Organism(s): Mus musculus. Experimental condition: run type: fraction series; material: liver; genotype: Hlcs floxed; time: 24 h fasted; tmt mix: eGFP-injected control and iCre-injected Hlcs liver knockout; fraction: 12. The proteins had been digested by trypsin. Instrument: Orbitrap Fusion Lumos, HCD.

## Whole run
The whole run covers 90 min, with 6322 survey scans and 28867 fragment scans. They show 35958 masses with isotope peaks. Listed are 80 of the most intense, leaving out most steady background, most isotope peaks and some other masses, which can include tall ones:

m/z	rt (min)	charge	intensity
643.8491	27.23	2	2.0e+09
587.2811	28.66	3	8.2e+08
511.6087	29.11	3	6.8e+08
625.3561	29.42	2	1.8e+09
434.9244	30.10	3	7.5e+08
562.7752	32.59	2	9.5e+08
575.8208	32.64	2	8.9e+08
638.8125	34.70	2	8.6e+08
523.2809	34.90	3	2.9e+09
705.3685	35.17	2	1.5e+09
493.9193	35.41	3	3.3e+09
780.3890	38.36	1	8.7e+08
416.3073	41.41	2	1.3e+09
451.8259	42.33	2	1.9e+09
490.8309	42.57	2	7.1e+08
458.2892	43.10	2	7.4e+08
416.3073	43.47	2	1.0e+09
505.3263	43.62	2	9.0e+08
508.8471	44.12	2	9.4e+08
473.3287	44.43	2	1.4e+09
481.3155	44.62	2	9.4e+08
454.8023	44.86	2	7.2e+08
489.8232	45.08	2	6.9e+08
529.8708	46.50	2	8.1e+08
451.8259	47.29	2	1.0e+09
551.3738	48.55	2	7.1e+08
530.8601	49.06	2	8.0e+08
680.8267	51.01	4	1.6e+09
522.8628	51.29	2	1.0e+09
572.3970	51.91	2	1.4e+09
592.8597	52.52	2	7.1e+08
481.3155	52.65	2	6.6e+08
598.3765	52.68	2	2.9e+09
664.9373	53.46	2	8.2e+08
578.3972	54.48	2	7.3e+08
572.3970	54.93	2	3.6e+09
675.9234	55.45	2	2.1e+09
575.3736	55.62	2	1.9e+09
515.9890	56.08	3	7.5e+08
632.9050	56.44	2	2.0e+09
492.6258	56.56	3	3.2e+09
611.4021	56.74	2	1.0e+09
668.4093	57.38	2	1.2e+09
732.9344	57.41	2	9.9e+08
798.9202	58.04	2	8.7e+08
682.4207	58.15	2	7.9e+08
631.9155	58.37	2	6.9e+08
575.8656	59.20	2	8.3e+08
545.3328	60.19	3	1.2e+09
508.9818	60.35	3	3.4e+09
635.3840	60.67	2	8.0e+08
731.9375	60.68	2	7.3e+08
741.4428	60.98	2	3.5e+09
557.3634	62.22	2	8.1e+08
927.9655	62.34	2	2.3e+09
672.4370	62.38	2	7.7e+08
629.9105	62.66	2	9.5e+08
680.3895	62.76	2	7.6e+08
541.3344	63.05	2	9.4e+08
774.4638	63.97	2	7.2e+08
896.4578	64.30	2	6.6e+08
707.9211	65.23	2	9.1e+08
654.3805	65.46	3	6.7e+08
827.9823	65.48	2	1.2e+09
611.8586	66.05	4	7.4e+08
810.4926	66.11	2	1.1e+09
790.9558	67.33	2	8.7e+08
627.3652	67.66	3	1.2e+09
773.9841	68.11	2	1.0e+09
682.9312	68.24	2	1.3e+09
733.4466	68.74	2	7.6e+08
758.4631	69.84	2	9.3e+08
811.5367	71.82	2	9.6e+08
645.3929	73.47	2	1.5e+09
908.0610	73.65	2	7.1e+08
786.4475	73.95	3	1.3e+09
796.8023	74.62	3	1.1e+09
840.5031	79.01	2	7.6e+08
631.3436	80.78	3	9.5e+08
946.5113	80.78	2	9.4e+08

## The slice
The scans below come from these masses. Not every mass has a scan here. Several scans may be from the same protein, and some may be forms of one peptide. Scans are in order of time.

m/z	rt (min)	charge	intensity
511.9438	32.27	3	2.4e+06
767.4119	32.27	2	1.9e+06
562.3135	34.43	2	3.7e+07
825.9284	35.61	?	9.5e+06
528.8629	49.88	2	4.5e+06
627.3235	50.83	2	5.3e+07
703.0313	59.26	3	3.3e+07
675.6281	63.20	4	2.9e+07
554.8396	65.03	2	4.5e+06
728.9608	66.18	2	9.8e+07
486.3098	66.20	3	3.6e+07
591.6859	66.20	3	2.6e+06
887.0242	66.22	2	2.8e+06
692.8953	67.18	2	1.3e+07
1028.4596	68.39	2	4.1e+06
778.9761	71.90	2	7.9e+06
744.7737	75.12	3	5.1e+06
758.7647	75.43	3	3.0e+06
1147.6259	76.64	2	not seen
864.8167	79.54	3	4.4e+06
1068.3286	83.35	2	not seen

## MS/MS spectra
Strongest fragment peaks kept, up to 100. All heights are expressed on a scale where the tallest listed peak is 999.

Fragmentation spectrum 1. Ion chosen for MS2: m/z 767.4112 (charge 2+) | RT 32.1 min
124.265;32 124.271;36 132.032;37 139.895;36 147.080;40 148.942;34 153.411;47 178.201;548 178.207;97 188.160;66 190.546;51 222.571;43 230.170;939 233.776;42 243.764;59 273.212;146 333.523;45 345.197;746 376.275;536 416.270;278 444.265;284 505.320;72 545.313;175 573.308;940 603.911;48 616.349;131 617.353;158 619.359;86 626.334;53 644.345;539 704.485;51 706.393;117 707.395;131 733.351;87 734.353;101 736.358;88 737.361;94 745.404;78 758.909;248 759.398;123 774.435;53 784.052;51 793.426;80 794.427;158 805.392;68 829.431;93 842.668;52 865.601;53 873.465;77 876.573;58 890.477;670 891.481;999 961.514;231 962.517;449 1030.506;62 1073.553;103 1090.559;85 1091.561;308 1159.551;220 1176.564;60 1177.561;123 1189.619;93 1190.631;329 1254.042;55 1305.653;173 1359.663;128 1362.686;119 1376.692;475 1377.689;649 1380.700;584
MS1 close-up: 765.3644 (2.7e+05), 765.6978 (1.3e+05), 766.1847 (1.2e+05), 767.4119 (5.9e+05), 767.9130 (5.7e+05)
Peak labels: 230.170 = cleaved tag, 345.197 = b1, 376.275 = y1, 416.270 = a2, 444.265 = b2, 505.320 = y2, 545.313 = a3, 573.308 = b3, 616.349 = a4, 619.359 = y3, 626.334 = b4-H2O, 644.345 = b4, 706.393 = y4, 793.426 = y5, 890.477 = y6, 961.514 = y7, 1090.559 = y8, 1189.619 = y9
Possible identities:
* [+229.1629]-DVEAPSSNEK[+229.1629] (secure)
Source protein: NPC intracellular cholesterol transporter 1 (Npc1, O35604)

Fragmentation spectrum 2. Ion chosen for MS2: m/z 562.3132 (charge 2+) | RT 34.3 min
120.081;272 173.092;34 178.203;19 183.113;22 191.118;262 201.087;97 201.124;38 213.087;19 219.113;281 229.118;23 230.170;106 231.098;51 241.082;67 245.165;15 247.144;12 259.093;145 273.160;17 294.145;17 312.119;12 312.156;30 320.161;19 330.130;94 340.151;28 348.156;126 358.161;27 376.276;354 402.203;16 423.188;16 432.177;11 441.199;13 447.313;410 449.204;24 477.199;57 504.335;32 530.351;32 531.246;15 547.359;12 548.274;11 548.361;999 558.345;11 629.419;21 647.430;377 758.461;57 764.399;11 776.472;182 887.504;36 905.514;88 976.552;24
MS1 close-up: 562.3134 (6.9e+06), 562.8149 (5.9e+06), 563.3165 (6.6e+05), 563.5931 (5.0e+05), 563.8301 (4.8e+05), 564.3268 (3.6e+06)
Peak labels: 120.081 = immonium F, 173.092 = TA internal, 183.113 = VT-H2O internal, 191.118 = a2, 201.087 = AE internal, 201.124 = VT internal, 219.113 = b2, 229.118 = EV internal, 230.170 = cleaved tag, 231.098 = EE-CO internal, 241.082 = EE-H2O internal, 259.093 = EE internal, 312.119 = AEE-H2O internal, 320.161 = a3, 330.130 = AEE internal, 340.151 = EEV-H2O internal, 348.156 = b3, 358.161 = EEV internal, 376.276 = y1, 447.313 = y2, 449.204 = a4, 477.199 = b4, 530.351 = y3-H2O, 548.361 = y3, 629.419 = y4-H2O, 647.430 = y4, 758.461 = y5-H2O, 776.472 = y5, 887.504 = y6-H2O, 905.514 = y6, 976.552 = y7
Possible identities:
* FAEEVTAK[+229.1629] (secure)
Source protein: Succinyl-CoA:glutarate CoA-transferase (Sugct, Q7TNE1)

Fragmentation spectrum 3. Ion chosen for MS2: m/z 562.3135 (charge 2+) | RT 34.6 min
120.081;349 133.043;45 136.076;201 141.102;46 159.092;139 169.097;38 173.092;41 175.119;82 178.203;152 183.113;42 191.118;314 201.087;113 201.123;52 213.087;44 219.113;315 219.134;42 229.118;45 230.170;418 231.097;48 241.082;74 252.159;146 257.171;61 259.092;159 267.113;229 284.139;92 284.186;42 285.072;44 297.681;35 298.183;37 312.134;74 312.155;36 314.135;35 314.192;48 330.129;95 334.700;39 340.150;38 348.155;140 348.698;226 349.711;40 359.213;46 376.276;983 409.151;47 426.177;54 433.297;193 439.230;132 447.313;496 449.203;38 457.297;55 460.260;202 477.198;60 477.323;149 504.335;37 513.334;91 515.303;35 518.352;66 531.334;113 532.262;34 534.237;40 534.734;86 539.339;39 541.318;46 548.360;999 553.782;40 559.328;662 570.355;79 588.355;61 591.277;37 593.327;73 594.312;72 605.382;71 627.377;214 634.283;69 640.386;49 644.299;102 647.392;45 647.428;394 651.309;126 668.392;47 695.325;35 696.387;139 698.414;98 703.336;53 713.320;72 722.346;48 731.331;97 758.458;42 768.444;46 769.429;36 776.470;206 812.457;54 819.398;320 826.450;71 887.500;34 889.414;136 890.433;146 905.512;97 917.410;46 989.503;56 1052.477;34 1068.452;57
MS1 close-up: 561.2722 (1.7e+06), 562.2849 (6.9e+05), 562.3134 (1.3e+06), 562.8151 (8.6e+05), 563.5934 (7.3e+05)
The same precursor as scan 2 and at about the same time. Shared peaks include that scan's b3, b4, y1, y2, y3, y4, y5 and y6.
Peak labels: 120.081 = immonium F, 191.118 = a2, 219.113 = b2, 230.170 = cleaved tag, 330.129 = AEE internal, 348.155 = b3, 376.276 = y1, 447.313 = y2, 449.203 = a4, 477.198 = b4, 531.334 = y3-NH3, 548.360 = y3, 647.428 = y4, 758.458 = y5-H2O, 776.470 = y5, 887.500 = y6-H2O, 905.512 = y6
Possible identities:
* FAEEVTAK[+229.1629] (secure)
Source protein: Succinyl-CoA:glutarate CoA-transferase (Sugct, Q7TNE1)

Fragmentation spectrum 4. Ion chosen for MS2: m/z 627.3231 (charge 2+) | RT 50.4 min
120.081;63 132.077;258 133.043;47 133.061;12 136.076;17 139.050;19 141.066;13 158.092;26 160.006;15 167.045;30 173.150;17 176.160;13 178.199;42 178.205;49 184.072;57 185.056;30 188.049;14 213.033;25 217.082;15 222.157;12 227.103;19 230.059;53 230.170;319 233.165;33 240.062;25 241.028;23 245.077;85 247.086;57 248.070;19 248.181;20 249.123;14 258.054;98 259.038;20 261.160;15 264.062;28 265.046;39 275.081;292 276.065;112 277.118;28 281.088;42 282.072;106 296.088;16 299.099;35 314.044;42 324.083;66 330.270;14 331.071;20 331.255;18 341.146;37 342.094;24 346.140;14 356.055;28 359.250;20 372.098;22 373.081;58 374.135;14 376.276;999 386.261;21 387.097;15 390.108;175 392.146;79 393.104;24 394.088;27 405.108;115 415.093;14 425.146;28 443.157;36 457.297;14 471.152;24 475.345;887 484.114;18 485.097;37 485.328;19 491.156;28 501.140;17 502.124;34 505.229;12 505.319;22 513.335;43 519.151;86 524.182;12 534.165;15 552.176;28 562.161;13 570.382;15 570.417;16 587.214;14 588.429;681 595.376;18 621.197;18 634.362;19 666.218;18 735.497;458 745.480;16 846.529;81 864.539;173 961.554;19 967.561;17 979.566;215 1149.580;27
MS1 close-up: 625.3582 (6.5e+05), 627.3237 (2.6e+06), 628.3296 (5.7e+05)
Peak labels: 120.081 = immonium F, 133.043 = immonium C(cam), 217.082 = DE-CO internal, 230.170 = cleaved tag, 233.165 = FL-CO internal, 245.077 = DE internal, 247.086 = a2, 248.070 = C[+57.0215]D-CO internal, 249.123 = EF-CO internal, 258.054 = b2-NH3, 261.160 = FL internal, 275.081 = b2, 276.065 = C[+57.0215]D internal, 277.118 = EF internal, 359.250 = y1-NH3, 372.098 = b3-H2O, 373.081 = b3-NH3, 374.135 = DEF-H2O internal, 376.276 = y1, 387.097 = C[+57.0215]DE-H2O internal, 390.108 = b3, 392.146 = DEF internal, 405.108 = C[+57.0215]DE internal, 475.345 = y2, 491.156 = a4, 501.140 = b4-H2O, 502.124 = b4-NH3, 505.229 = DEFL internal, 519.151 = b4, 552.176 = C[+57.0215]DEF internal, 570.417 = y3-H2O, 588.429 = y3, 666.218 = b5, 735.497 = y4, 846.529 = y5-H2O, 864.539 = y5, 961.554 = y6-H2O, 979.566 = y6
Possible identities:
* NC[+57.0215]DEFLVK[+229.1629] (secure)
Source protein: Cytoplasmic aconitate hydratase (Aco1, P28271)

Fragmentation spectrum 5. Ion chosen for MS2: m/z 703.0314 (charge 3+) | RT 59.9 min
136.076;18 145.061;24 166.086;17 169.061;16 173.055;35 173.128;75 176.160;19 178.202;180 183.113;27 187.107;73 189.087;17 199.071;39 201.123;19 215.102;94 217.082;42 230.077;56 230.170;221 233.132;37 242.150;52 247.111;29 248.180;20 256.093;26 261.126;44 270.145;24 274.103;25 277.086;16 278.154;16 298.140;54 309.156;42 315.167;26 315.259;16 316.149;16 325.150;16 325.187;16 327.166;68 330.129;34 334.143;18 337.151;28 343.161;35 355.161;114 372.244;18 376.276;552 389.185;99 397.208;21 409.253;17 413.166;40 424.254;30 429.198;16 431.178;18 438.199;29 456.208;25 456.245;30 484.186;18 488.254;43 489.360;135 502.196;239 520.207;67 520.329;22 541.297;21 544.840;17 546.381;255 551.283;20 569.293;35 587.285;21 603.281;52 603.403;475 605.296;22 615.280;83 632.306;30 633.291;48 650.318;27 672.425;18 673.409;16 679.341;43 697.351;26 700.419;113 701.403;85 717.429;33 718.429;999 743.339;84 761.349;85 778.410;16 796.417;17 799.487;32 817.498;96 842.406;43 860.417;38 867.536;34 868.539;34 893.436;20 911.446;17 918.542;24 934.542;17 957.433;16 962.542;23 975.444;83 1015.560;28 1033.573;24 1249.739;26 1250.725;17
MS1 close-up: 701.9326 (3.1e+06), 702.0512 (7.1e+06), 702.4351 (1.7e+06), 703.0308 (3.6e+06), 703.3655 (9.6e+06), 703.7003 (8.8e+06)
Peak labels: none
Possible identities: not identified

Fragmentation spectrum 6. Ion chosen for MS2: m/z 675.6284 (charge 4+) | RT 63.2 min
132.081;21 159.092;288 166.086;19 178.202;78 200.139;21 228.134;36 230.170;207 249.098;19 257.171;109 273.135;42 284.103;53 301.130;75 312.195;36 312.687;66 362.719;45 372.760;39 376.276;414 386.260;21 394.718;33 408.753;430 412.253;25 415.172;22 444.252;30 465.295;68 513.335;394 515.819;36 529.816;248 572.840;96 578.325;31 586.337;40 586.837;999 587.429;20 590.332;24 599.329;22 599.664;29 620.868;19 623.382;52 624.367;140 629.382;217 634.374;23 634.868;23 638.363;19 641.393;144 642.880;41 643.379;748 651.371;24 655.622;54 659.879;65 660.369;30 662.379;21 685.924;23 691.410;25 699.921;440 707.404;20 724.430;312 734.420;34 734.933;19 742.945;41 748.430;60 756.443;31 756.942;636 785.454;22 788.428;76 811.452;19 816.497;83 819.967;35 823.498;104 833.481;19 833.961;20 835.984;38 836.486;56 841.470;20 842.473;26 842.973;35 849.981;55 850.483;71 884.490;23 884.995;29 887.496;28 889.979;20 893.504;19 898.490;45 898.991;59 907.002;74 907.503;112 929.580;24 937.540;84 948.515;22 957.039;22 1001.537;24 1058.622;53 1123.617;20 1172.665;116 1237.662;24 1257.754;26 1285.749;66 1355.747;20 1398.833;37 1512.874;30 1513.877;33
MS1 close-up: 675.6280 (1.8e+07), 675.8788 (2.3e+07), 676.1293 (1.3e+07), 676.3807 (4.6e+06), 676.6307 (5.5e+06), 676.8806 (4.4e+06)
Peak labels: 159.092 = immonium W, 200.139 = NI-CO internal, 228.134 = NI internal, 230.170 = cleaved tag, 257.171 = y2++, 273.135 = NW-CO internal, 301.130 = NW internal, 312.687 = y3-NH3++, 362.719 = y4-CH4SO++, 376.276 = y1, 394.718 = y4++, 408.753 = b3++, 412.253 = y5-CH4SO++, 415.172 = NWN internal, 444.252 = y5++, 465.295 = b4++, 513.335 = y2, 529.816 = b5++, 578.325 = b6-NH3++, 586.837 = b6++, 587.429 = b1, 623.382 = y3-H2O, 624.367 = y3-NH3, 634.374 = b7-H2O++, 634.868 = b7-NH3++, 641.393 = y3, 643.379 = b7++, 691.410 = b8-NH3++, 699.921 = b8++, 724.430 = y4-CH4SO, 748.430 = b9-NH3++, 756.942 = b9++, 788.428 = y4, 816.497 = b3, 823.498 = y5-CH4SO, 841.470 = b10-NH3++, 849.981 = b10++, 850.483 = b10++ 13C, 887.496 = y5, 898.490 = b11-NH3++, 898.991 = b11-NH3++ 13C, 907.002 = b11++, 907.503 = b11++ 13C, 929.580 = b4, 937.540 = y6-CH4SO, 1001.537 = y6, 1058.622 = b5, 1123.617 = y7-CH4SO, 1172.665 = b6, 1237.662 = y8-CH4SO, 1257.754 = a7, 1285.749 = b7, 1398.833 = b8, 1512.874 = b9, 1513.877 = b9 13C
Possible identities:
* [+229.1629]-K[+229.1629]NDIENILNWNVM[+15.9949]QHK[+229.1629] (secure)
Source protein: Cytoplasmic aconitate hydratase (Aco1, P28271)

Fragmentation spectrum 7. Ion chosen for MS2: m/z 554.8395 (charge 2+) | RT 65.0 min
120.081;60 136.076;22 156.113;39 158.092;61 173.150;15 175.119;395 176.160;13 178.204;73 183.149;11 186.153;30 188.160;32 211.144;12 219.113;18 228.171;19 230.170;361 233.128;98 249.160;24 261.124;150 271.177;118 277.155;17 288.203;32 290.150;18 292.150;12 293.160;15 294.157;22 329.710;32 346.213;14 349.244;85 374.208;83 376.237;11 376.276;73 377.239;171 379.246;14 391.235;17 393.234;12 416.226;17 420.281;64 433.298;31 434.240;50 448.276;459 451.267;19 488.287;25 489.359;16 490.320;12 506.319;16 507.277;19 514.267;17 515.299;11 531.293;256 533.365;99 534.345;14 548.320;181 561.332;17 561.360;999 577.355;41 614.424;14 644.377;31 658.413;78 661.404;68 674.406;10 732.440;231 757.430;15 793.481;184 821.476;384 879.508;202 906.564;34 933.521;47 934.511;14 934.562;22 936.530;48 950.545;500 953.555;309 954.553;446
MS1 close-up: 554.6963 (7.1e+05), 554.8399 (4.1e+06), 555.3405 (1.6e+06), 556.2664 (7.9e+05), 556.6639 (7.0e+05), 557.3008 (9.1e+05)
Peak labels: 120.081 = immonium F, 136.076 = immonium Y, 158.092 = y1-NH3, 175.119 = y1, 183.149 = LP-CO internal, 211.144 = LP internal, 230.170 = cleaved tag, 233.128 = PY-CO internal, 249.160 = YI-CO internal, 261.124 = PY internal, 271.177 = y2-NH3, 277.155 = YI internal, 288.203 = y2, 349.244 = a1, 374.208 = LPY internal, 377.239 = b1, 420.281 = a2, 434.240 = y3-NH3, 448.276 = b2, 451.267 = y3, 531.293 = y4-NH3, 533.365 = a3, 548.320 = y4, 561.360 = b3, 644.377 = y5-NH3, 658.413 = b4, 661.404 = y5, 732.440 = y6, 793.481 = a5, 821.476 = b5, 906.564 = a6, 934.562 = b6
Possible identities:
* [+229.1629]-FALPYIR (secure)
Source protein: Uroporphyrinogen decarboxylase (Urod, P70697)

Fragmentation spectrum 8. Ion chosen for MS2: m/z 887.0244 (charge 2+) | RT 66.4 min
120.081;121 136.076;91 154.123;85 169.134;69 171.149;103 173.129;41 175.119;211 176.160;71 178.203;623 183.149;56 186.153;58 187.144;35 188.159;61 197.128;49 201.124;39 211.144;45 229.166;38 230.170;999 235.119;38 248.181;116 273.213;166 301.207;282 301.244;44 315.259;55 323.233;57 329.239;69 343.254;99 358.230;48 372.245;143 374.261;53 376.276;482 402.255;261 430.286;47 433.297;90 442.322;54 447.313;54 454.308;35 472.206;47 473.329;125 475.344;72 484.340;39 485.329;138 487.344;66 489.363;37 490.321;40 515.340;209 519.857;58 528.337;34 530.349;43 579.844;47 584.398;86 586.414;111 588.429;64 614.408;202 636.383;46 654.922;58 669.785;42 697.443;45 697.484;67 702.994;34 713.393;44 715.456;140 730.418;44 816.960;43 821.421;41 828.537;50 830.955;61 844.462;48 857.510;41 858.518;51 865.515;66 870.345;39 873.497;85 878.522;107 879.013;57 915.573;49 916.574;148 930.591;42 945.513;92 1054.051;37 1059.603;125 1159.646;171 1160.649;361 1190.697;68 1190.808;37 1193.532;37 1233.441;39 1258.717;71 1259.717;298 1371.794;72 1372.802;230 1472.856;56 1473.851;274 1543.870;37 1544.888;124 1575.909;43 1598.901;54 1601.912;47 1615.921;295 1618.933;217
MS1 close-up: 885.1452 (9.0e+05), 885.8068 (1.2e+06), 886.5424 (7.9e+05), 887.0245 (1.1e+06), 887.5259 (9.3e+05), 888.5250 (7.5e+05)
Peak labels: 175.119 = y1, 230.170 = cleaved tag, 273.213 = a1, 301.207 = b1, 374.261 = a2, 402.255 = b2, 487.344 = a3, 515.340 = b3, 586.414 = a4, 614.408 = b4, 697.443 = b5-H2O, 713.393 = y7-NH3, 715.456 = b5, 730.418 = y7, 828.537 = b6, 844.462 = y8, 878.522 = prec-NH3++, 945.513 = y9, 1159.646 = y11, 1258.717 = y12, 1371.794 = y13, 1472.856 = y14
Possible identities:
* [+229.1629]-ATLVTITNNIGSIAR (secure)
Source protein: Pantothenate kinase 1 (Pank1, Q8K4K6)

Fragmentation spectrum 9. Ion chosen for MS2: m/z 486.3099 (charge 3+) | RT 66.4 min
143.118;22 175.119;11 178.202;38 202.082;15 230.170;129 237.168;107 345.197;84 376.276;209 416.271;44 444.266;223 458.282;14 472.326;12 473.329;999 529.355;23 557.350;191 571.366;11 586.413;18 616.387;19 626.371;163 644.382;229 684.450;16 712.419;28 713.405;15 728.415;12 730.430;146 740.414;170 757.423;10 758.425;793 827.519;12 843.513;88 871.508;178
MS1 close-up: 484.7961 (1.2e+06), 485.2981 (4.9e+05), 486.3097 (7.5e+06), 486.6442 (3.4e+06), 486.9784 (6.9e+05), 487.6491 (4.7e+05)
Peak labels: 202.082 = SN internal, 230.170 = cleaved tag, 237.168 = y2++, 345.197 = b1, 376.276 = y1, 416.271 = a2, 444.266 = b2, 473.329 = y2, 529.355 = a3, 557.350 = b3, 586.413 = y3, 616.387 = a4, 626.371 = b4-H2O, 644.382 = b4, 730.430 = a5, 740.414 = b5-H2O, 758.425 = b5, 843.513 = a6, 871.508 = b6
Possible identities:
* [+229.1629]-DVLSNLIPK[+229.1629] (secure)
Source protein: Citrate synthase, mitochondrial (Cs, Q9CZU6)

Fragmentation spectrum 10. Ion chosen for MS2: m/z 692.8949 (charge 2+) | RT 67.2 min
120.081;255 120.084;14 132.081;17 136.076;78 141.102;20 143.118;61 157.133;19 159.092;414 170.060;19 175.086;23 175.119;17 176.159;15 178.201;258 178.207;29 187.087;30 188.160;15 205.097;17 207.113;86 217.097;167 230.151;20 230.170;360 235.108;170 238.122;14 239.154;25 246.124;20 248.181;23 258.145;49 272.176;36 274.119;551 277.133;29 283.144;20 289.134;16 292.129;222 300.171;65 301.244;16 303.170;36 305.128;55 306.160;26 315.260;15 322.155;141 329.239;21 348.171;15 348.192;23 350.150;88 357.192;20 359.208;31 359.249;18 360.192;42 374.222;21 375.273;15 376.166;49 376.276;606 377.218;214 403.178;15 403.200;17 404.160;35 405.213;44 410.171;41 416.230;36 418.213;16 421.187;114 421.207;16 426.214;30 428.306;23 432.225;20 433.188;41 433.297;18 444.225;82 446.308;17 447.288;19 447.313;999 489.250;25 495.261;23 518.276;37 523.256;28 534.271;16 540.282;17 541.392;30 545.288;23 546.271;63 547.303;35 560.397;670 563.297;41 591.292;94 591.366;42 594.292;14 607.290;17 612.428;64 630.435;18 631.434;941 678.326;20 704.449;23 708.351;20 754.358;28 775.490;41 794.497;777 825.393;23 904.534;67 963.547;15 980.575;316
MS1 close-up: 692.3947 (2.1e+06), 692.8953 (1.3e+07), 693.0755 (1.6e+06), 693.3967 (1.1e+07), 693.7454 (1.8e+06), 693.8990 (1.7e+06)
Peak labels: 120.081 = immonium F, 136.076 = immonium Y, 159.092 = immonium W, 207.113 = a2, 217.097 = b2-H2O, 230.170 = cleaved tag, 235.108 = b2, 258.145 = SGL internal, 272.176 = LW-CO internal, 274.119 = b3-H2O, 292.129 = b3, 300.171 = LW internal, 322.155 = WY-CO internal, 348.192 = YAI internal, 350.150 = WY internal, 357.192 = GLW internal, 359.249 = y1-NH3, 376.276 = y1, 377.218 = a4, 405.213 = b4, 421.187 = WYA internal, 444.225 = SGLW internal, 447.313 = y2, 534.271 = LWYA internal, 560.397 = y3, 563.297 = a5, 591.292 = b5, 631.434 = y4, 754.358 = b6, 794.497 = y5, 825.393 = b7, 963.547 = y6-NH3, 980.575 = y6
Possible identities:
* FSGLWYAIAK[+229.1629] (secure)
Source protein: Retinol-binding protein 4 (Rbp4, Q00724)

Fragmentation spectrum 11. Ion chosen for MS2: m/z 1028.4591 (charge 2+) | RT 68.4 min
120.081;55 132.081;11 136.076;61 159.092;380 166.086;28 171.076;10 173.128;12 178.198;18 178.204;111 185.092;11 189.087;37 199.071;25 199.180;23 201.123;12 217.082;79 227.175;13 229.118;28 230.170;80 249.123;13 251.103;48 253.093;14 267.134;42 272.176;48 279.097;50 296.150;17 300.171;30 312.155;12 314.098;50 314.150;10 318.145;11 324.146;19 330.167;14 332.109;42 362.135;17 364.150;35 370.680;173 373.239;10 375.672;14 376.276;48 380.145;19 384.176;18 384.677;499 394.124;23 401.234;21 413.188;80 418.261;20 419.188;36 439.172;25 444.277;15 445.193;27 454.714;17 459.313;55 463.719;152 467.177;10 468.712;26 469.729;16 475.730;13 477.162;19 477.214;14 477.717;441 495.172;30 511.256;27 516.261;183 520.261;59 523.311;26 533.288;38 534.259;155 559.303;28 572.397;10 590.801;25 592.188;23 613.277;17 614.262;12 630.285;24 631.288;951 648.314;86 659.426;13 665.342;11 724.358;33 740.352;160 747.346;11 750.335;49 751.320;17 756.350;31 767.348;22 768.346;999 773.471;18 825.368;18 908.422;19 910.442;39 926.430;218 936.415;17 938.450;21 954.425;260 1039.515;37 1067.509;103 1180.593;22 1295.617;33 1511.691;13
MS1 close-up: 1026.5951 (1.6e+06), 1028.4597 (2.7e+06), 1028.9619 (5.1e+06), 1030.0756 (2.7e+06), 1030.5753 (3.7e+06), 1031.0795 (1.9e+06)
Peak labels: 120.081 = immonium F, 136.076 = immonium Y, 159.092 = immonium W, 166.086 = y1, 189.087 = DT-CO internal, 199.071 = DT-H2O internal, 199.180 = II-CO internal, 201.123 = ID-CO internal, 217.082 = DT internal, 227.175 = II internal, 229.118 = ID internal, 230.170 = cleaved tag, 249.123 = y2-H2O, 251.103 = DY-CO internal, 253.093 = DH internal, 267.134 = y2, 272.176 = WI-CO internal, 279.097 = DY internal, 296.150 = HW-CO internal, 300.171 = WI internal, 312.155 = IDT-H2O internal, 314.098 = DTD-H2O internal, 324.146 = HW internal, 330.167 = IDT internal, 332.109 = DTD internal, 362.135 = TDY-H2O internal, 364.150 = y3-H2O, 373.239 = a2, 380.145 = TDY internal, 394.124 = DYD internal, 401.234 = b2, 439.172 = DHW internal, 445.193 = IDTD internal, 495.172 = DTDY internal, 516.261 = b3, 534.259 = b7++, 590.801 = b8++, 613.277 = b4-H2O, 614.262 = b4-NH3, 631.288 = b4, 648.314 = b9++, 740.352 = a5, 747.346 = b11-H2O++, 750.335 = b5-H2O, 751.320 = b5-NH3, 756.350 = b11++, 768.346 = b5, 926.430 = a6, 936.415 = b6-H2O, 954.425 = b6, 1039.515 = a7, 1067.509 = b7, 1180.593 = b8, 1295.617 = b9, 1511.691 = b11
Possible identities:
* [+229.1629]-GNDDHWIIDTDYDTF (secure)
Source protein: Retinol-binding protein 4 (Rbp4, Q00724)

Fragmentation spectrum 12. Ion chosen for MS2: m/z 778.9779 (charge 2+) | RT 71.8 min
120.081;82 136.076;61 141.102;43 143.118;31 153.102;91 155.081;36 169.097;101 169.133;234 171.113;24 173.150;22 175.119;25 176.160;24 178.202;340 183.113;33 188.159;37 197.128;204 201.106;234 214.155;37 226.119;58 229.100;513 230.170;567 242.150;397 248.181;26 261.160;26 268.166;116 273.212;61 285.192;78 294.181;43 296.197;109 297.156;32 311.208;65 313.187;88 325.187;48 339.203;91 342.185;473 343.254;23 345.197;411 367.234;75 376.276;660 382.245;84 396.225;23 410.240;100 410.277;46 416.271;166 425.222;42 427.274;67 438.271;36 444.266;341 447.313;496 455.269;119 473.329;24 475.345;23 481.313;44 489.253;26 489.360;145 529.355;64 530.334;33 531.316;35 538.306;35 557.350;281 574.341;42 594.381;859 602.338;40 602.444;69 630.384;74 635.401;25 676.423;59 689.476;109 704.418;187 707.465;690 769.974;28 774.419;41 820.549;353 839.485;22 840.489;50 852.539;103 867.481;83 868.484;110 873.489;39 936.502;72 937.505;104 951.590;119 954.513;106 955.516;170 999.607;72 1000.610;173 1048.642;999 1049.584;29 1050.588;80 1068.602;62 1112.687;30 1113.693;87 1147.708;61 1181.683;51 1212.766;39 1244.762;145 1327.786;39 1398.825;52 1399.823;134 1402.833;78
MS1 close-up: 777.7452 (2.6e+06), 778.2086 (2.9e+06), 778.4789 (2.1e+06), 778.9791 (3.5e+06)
Peak labels: 120.081 = immonium F, 214.155 = a3, 230.170 = cleaved tag, 242.150 = b3, 268.166 = APV internal, 285.192 = a4, 294.181 = PVP internal, 313.187 = b4, 339.203 = GLAP internal, 342.185 = PMI internal, 376.276 = y1, 382.245 = a5, 410.240 = b5, 425.222 = PVPM internal, 447.313 = y2, 455.269 = PMII internal, 538.306 = PVPMI internal, 594.381 = y3, 602.338 = PMIIF internal, 707.465 = y4, 769.974 = prec-H2O++, 820.549 = y5, 951.590 = y6, 1048.642 = y7, 1147.708 = y8, 1181.683 = b12, 1244.762 = y9
Possible identities:
* AGLAPVPMIIFAK[+229.1629] (secure)
Source protein: Uroporphyrinogen decarboxylase (Urod, P70697)
Another precursor seems to contribute: [+229.1629]-DVIFYSILK[+229.1629], charge 2, m/z 778.48; its peaks: 444.266 = b2, 489.360 = y2, 557.350 = b3, 602.444 = y3, 689.476 = y4, 704.418 = b4, 852.539 = y5, 867.481 = b5, 954.513 = b6, 999.607 = y6, 1112.687 = y7

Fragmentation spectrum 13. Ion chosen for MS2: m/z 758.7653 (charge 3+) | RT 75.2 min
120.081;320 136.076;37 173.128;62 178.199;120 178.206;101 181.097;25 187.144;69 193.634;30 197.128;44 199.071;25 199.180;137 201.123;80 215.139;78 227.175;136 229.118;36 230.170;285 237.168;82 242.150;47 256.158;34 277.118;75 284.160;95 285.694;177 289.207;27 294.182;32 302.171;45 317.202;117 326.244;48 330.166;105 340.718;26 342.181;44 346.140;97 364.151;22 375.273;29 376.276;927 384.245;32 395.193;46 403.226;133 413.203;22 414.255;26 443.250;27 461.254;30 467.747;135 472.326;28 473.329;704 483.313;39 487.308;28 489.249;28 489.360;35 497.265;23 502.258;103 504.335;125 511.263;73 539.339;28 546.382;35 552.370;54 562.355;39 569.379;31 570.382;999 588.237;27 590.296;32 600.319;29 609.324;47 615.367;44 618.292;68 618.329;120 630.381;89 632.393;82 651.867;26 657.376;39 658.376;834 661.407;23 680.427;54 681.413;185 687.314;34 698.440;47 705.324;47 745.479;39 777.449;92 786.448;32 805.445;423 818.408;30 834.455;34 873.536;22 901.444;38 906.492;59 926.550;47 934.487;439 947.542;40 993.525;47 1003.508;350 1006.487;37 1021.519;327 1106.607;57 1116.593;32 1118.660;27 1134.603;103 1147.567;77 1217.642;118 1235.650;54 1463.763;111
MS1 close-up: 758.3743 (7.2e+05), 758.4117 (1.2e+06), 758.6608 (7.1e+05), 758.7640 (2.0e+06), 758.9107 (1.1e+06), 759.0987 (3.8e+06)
Peak labels: 120.081 = immonium F, 173.128 = SL-CO internal, 187.144 = LT-CO internal, 197.128 = LT-H2O internal, 201.123 = SL internal, 215.139 = LT internal, 229.118 = LD internal, 230.170 = cleaved tag, 237.168 = y2++, 242.150 = LQ internal, 277.118 = FE internal, 284.160 = SLT-H2O internal, 285.694 = y3++, 289.207 = a1, 302.171 = SLT internal, 317.202 = b1, 330.166 = ESL internal, 342.181 = PPF internal, 346.140 = FES-H2O internal, 364.151 = FES internal, 376.276 = y1, 414.255 = b2, 443.250 = LTLD internal, 473.329 = y2, 483.313 = a3, 489.249 = PPFF internal, 552.370 = y3-H2O, 570.382 = y3, 618.292 = PPFFE internal, 630.381 = a4, 658.376 = b4, 680.427 = y4-H2O, 681.413 = y4-NH3, 698.440 = y4, 705.324 = PPFFES internal, 777.449 = a5, 805.445 = b5, 906.492 = a6, 926.550 = y6, 934.487 = b6, 993.525 = a7, 1003.508 = b7-H2O, 1021.519 = b7, 1106.607 = a8, 1116.593 = b8-H2O, 1134.603 = b8, 1217.642 = b9-H2O, 1235.650 = b9, 1463.763 = b11
Possible identities:
* [+229.1629]-SPPFFESLTLDLQPPK[+229.1629] (secure)
Source protein: Cytoplasmic aconitate hydratase (Aco1, P28271)

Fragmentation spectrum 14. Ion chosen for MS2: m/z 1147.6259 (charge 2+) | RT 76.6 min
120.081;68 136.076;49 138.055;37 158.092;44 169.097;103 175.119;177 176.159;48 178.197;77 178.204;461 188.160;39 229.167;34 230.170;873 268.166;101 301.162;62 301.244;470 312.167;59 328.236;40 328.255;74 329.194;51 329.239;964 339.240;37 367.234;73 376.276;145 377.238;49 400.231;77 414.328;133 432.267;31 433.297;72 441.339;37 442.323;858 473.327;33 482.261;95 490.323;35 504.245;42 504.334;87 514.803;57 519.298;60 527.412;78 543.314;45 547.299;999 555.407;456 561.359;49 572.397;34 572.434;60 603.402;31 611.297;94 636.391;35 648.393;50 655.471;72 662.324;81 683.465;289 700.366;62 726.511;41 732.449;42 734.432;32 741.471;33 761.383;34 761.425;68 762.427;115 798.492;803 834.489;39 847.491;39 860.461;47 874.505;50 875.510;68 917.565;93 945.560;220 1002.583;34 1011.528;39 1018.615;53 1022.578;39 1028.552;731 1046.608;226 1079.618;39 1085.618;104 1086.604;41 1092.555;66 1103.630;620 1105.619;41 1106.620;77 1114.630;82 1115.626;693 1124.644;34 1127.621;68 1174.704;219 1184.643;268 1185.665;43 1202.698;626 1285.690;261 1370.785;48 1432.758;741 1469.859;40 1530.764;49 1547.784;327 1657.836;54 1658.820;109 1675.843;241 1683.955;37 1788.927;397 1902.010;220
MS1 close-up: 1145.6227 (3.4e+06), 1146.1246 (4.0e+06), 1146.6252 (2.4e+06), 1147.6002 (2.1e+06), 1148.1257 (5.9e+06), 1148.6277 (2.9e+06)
Peak labels: 120.081 = immonium F, 158.092 = y1-NH3, 175.119 = y1, 230.170 = cleaved tag, 268.166 = VPA internal, 301.244 = a1, 329.194 = y3-CH4SO, 329.239 = b1, 367.234 = VPAV internal, 400.231 = y4-CH4SO, 414.328 = a2, 442.323 = b2, 482.261 = PAVVD internal, 504.245 = LQDF internal, 527.412 = a3, 547.299 = y5-CH4SO, 555.407 = b3, 611.297 = y5, 655.471 = a4, 662.324 = y6-CH4SO, 683.465 = b4, 798.492 = b5, 860.461 = y8-CH4SO, 917.565 = a6, 945.560 = b6, 1018.615 = a7, 1028.552 = y10-CH4SO, 1046.608 = b7, 1085.618 = b8-H2O, 1086.604 = b8-NH3, 1092.555 = y10, 1103.630 = b8, 1115.626 = prec-CH4SO++, 1127.621 = y11-CH4SO, 1174.704 = a9, 1184.643 = y12-CH4SO, 1185.665 = b9-NH3, 1202.698 = b9, 1285.690 = y13-CH4SO, 1370.785 = b11, 1432.758 = y14-CH4SO, 1469.859 = b12, 1547.784 = y15-CH4SO, 1675.843 = y16-CH4SO, 1683.955 = b14, 1788.927 = y17-CH4SO, 1902.010 = y18-CH4SO
Possible identities:
* [+229.1629]-VILQDFTGVPAVVDFAAM[+15.9949]R (secure)
Source protein: Cytoplasmic aconitate hydratase (Aco1, P28271)

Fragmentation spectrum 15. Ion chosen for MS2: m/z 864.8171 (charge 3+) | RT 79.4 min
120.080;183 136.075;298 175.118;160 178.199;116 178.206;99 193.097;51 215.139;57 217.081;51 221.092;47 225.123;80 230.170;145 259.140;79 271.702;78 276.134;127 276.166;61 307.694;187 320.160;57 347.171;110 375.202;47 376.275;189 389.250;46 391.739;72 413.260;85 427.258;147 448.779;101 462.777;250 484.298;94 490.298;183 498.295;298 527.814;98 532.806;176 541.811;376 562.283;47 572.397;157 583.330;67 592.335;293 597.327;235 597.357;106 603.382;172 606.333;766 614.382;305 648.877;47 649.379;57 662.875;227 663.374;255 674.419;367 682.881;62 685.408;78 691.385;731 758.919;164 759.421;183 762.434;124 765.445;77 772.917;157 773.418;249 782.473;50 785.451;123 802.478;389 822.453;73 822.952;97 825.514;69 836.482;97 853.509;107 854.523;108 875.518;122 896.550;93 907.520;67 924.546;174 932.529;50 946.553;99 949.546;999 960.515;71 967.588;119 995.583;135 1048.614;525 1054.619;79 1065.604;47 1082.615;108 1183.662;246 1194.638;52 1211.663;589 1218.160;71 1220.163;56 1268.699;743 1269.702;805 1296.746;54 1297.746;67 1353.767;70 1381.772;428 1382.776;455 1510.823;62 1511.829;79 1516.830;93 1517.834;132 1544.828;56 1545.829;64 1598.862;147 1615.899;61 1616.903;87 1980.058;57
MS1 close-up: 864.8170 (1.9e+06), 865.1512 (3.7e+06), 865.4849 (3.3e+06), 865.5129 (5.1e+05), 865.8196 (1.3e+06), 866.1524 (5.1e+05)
Peak labels: 120.080 = immonium F, 136.075 = immonium Y, 175.118 = y1, 193.097 = GY-CO internal, 215.139 = IT internal, 217.081 = SE internal, 221.092 = GY internal, 230.170 = cleaved tag, 259.140 = y2-NH3, 276.134 = FQ internal, 276.166 = y2, 307.694 = b3++, 320.160 = GYV internal, 347.171 = FQA internal, 375.202 = VFQ internal, 389.250 = y3, 391.739 = b5++, 427.258 = b6++, 462.777 = b7++, 490.298 = y4, 498.295 = b8++, 532.806 = b9-H2O++, 541.811 = b9++, 597.327 = b10-H2O++, 597.357 = b3-NH3, 603.382 = y5, 606.333 = b10++, 614.382 = b3, 662.875 = b11++, 663.374 = b11++ 13C, 674.419 = y6, 691.385 = b12++, 765.445 = b5-NH3, 772.917 = b13++, 773.418 = b13++ 13C, 782.473 = b5, 785.451 = y7-NH3, 802.478 = y7, 822.453 = b14++, 822.952 = b14++ 13C, 825.514 = a6, 836.482 = b6-NH3, 853.509 = b6, 896.550 = a7, 907.520 = b7-NH3, 924.546 = b7, 949.546 = y8, 967.588 = a8, 995.583 = b8, 1048.614 = y9, 1054.619 = a9, 1082.615 = b9, 1183.662 = a10, 1194.638 = b10-NH3, 1211.663 = b10, 1268.699 = y11, 1269.702 = y11 13C, 1353.767 = a12, 1381.772 = b12, 1382.776 = b12 13C, 1510.823 = y13, 1511.829 = y13 13C, 1516.830 = a13, 1517.834 = a13 13C, 1544.828 = b13, 1545.829 = b13 13C
Possible identities:
* [+229.1629]-LRDPAAAASELGYVFQAITLTR (secure)
Source protein: Uroporphyrinogen decarboxylase (Urod, P70697)

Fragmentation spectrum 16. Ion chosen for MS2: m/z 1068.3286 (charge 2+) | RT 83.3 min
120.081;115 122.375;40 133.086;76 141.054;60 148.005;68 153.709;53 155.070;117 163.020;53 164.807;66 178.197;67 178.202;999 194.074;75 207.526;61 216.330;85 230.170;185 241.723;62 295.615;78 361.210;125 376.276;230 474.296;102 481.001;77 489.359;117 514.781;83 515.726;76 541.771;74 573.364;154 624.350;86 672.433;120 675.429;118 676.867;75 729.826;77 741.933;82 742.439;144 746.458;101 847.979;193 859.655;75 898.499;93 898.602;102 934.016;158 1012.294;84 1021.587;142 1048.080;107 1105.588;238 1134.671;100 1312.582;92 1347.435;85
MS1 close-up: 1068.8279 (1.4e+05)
Peak labels: none
Possible identities: no reliable match

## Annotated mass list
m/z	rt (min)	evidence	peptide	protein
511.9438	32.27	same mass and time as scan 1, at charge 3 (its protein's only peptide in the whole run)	[+229.1629]-DVEAPSSNEK[+229.1629]	Npc1 (rests on one peptide)
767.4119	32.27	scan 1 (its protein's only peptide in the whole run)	[+229.1629]-DVEAPSSNEK[+229.1629]	Npc1 (rests on one peptide)
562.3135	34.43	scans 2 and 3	FAEEVTAK[+229.1629]	Sugct
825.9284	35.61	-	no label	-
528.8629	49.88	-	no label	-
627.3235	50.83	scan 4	NC[+57.0215]DEFLVK[+229.1629]	Aco1
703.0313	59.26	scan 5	no label	-
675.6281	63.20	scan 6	[+229.1629]-K[+229.1629]NDIENILNWNVM[+15.9949]QHK[+229.1629]	Aco1
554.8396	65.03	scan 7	[+229.1629]-FALPYIR	Urod
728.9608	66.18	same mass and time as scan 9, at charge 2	[+229.1629]-DVLSNLIPK[+229.1629]	Cs
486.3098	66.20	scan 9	[+229.1629]-DVLSNLIPK[+229.1629]	Cs
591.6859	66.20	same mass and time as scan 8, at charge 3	[+229.1629]-ATLVTITNNIGSIAR	Pank1
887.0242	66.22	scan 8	[+229.1629]-ATLVTITNNIGSIAR	Pank1
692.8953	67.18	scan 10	FSGLWYAIAK[+229.1629]	Rbp4
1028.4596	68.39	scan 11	[+229.1629]-GNDDHWIIDTDYDTF	Rbp4
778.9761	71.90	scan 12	AGLAPVPMIIFAK[+229.1629]	Urod
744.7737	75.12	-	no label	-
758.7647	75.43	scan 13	[+229.1629]-SPPFFESLTLDLQPPK[+229.1629]	Aco1
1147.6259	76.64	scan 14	[+229.1629]-VILQDFTGVPAVVDFAAM[+15.9949]R	Aco1
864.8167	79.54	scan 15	[+229.1629]-LRDPAAAASELGYVFQAITLTR	Urod
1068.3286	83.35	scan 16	no label	-

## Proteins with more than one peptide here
- Scans 4, 6, 13 and 14: 4 peptides of Cytoplasmic aconitate hydratase (Aco1, P28271). These scans cover residues 49-72, 83-101 and 645-660 of its 889 residues.
- Scans 7, 12 and 15: 3 peptides of Uroporphyrinogen decarboxylase (Urod, P70697). These scans cover residues 121-142, 232-238 and 251-263 of its 367 residues.
- Scans 10 and 11: 2 peptides of Retinol-binding protein 4 (Rbp4, Q00724). These scans cover residues 38-47 and 118-132 of its 201 residues.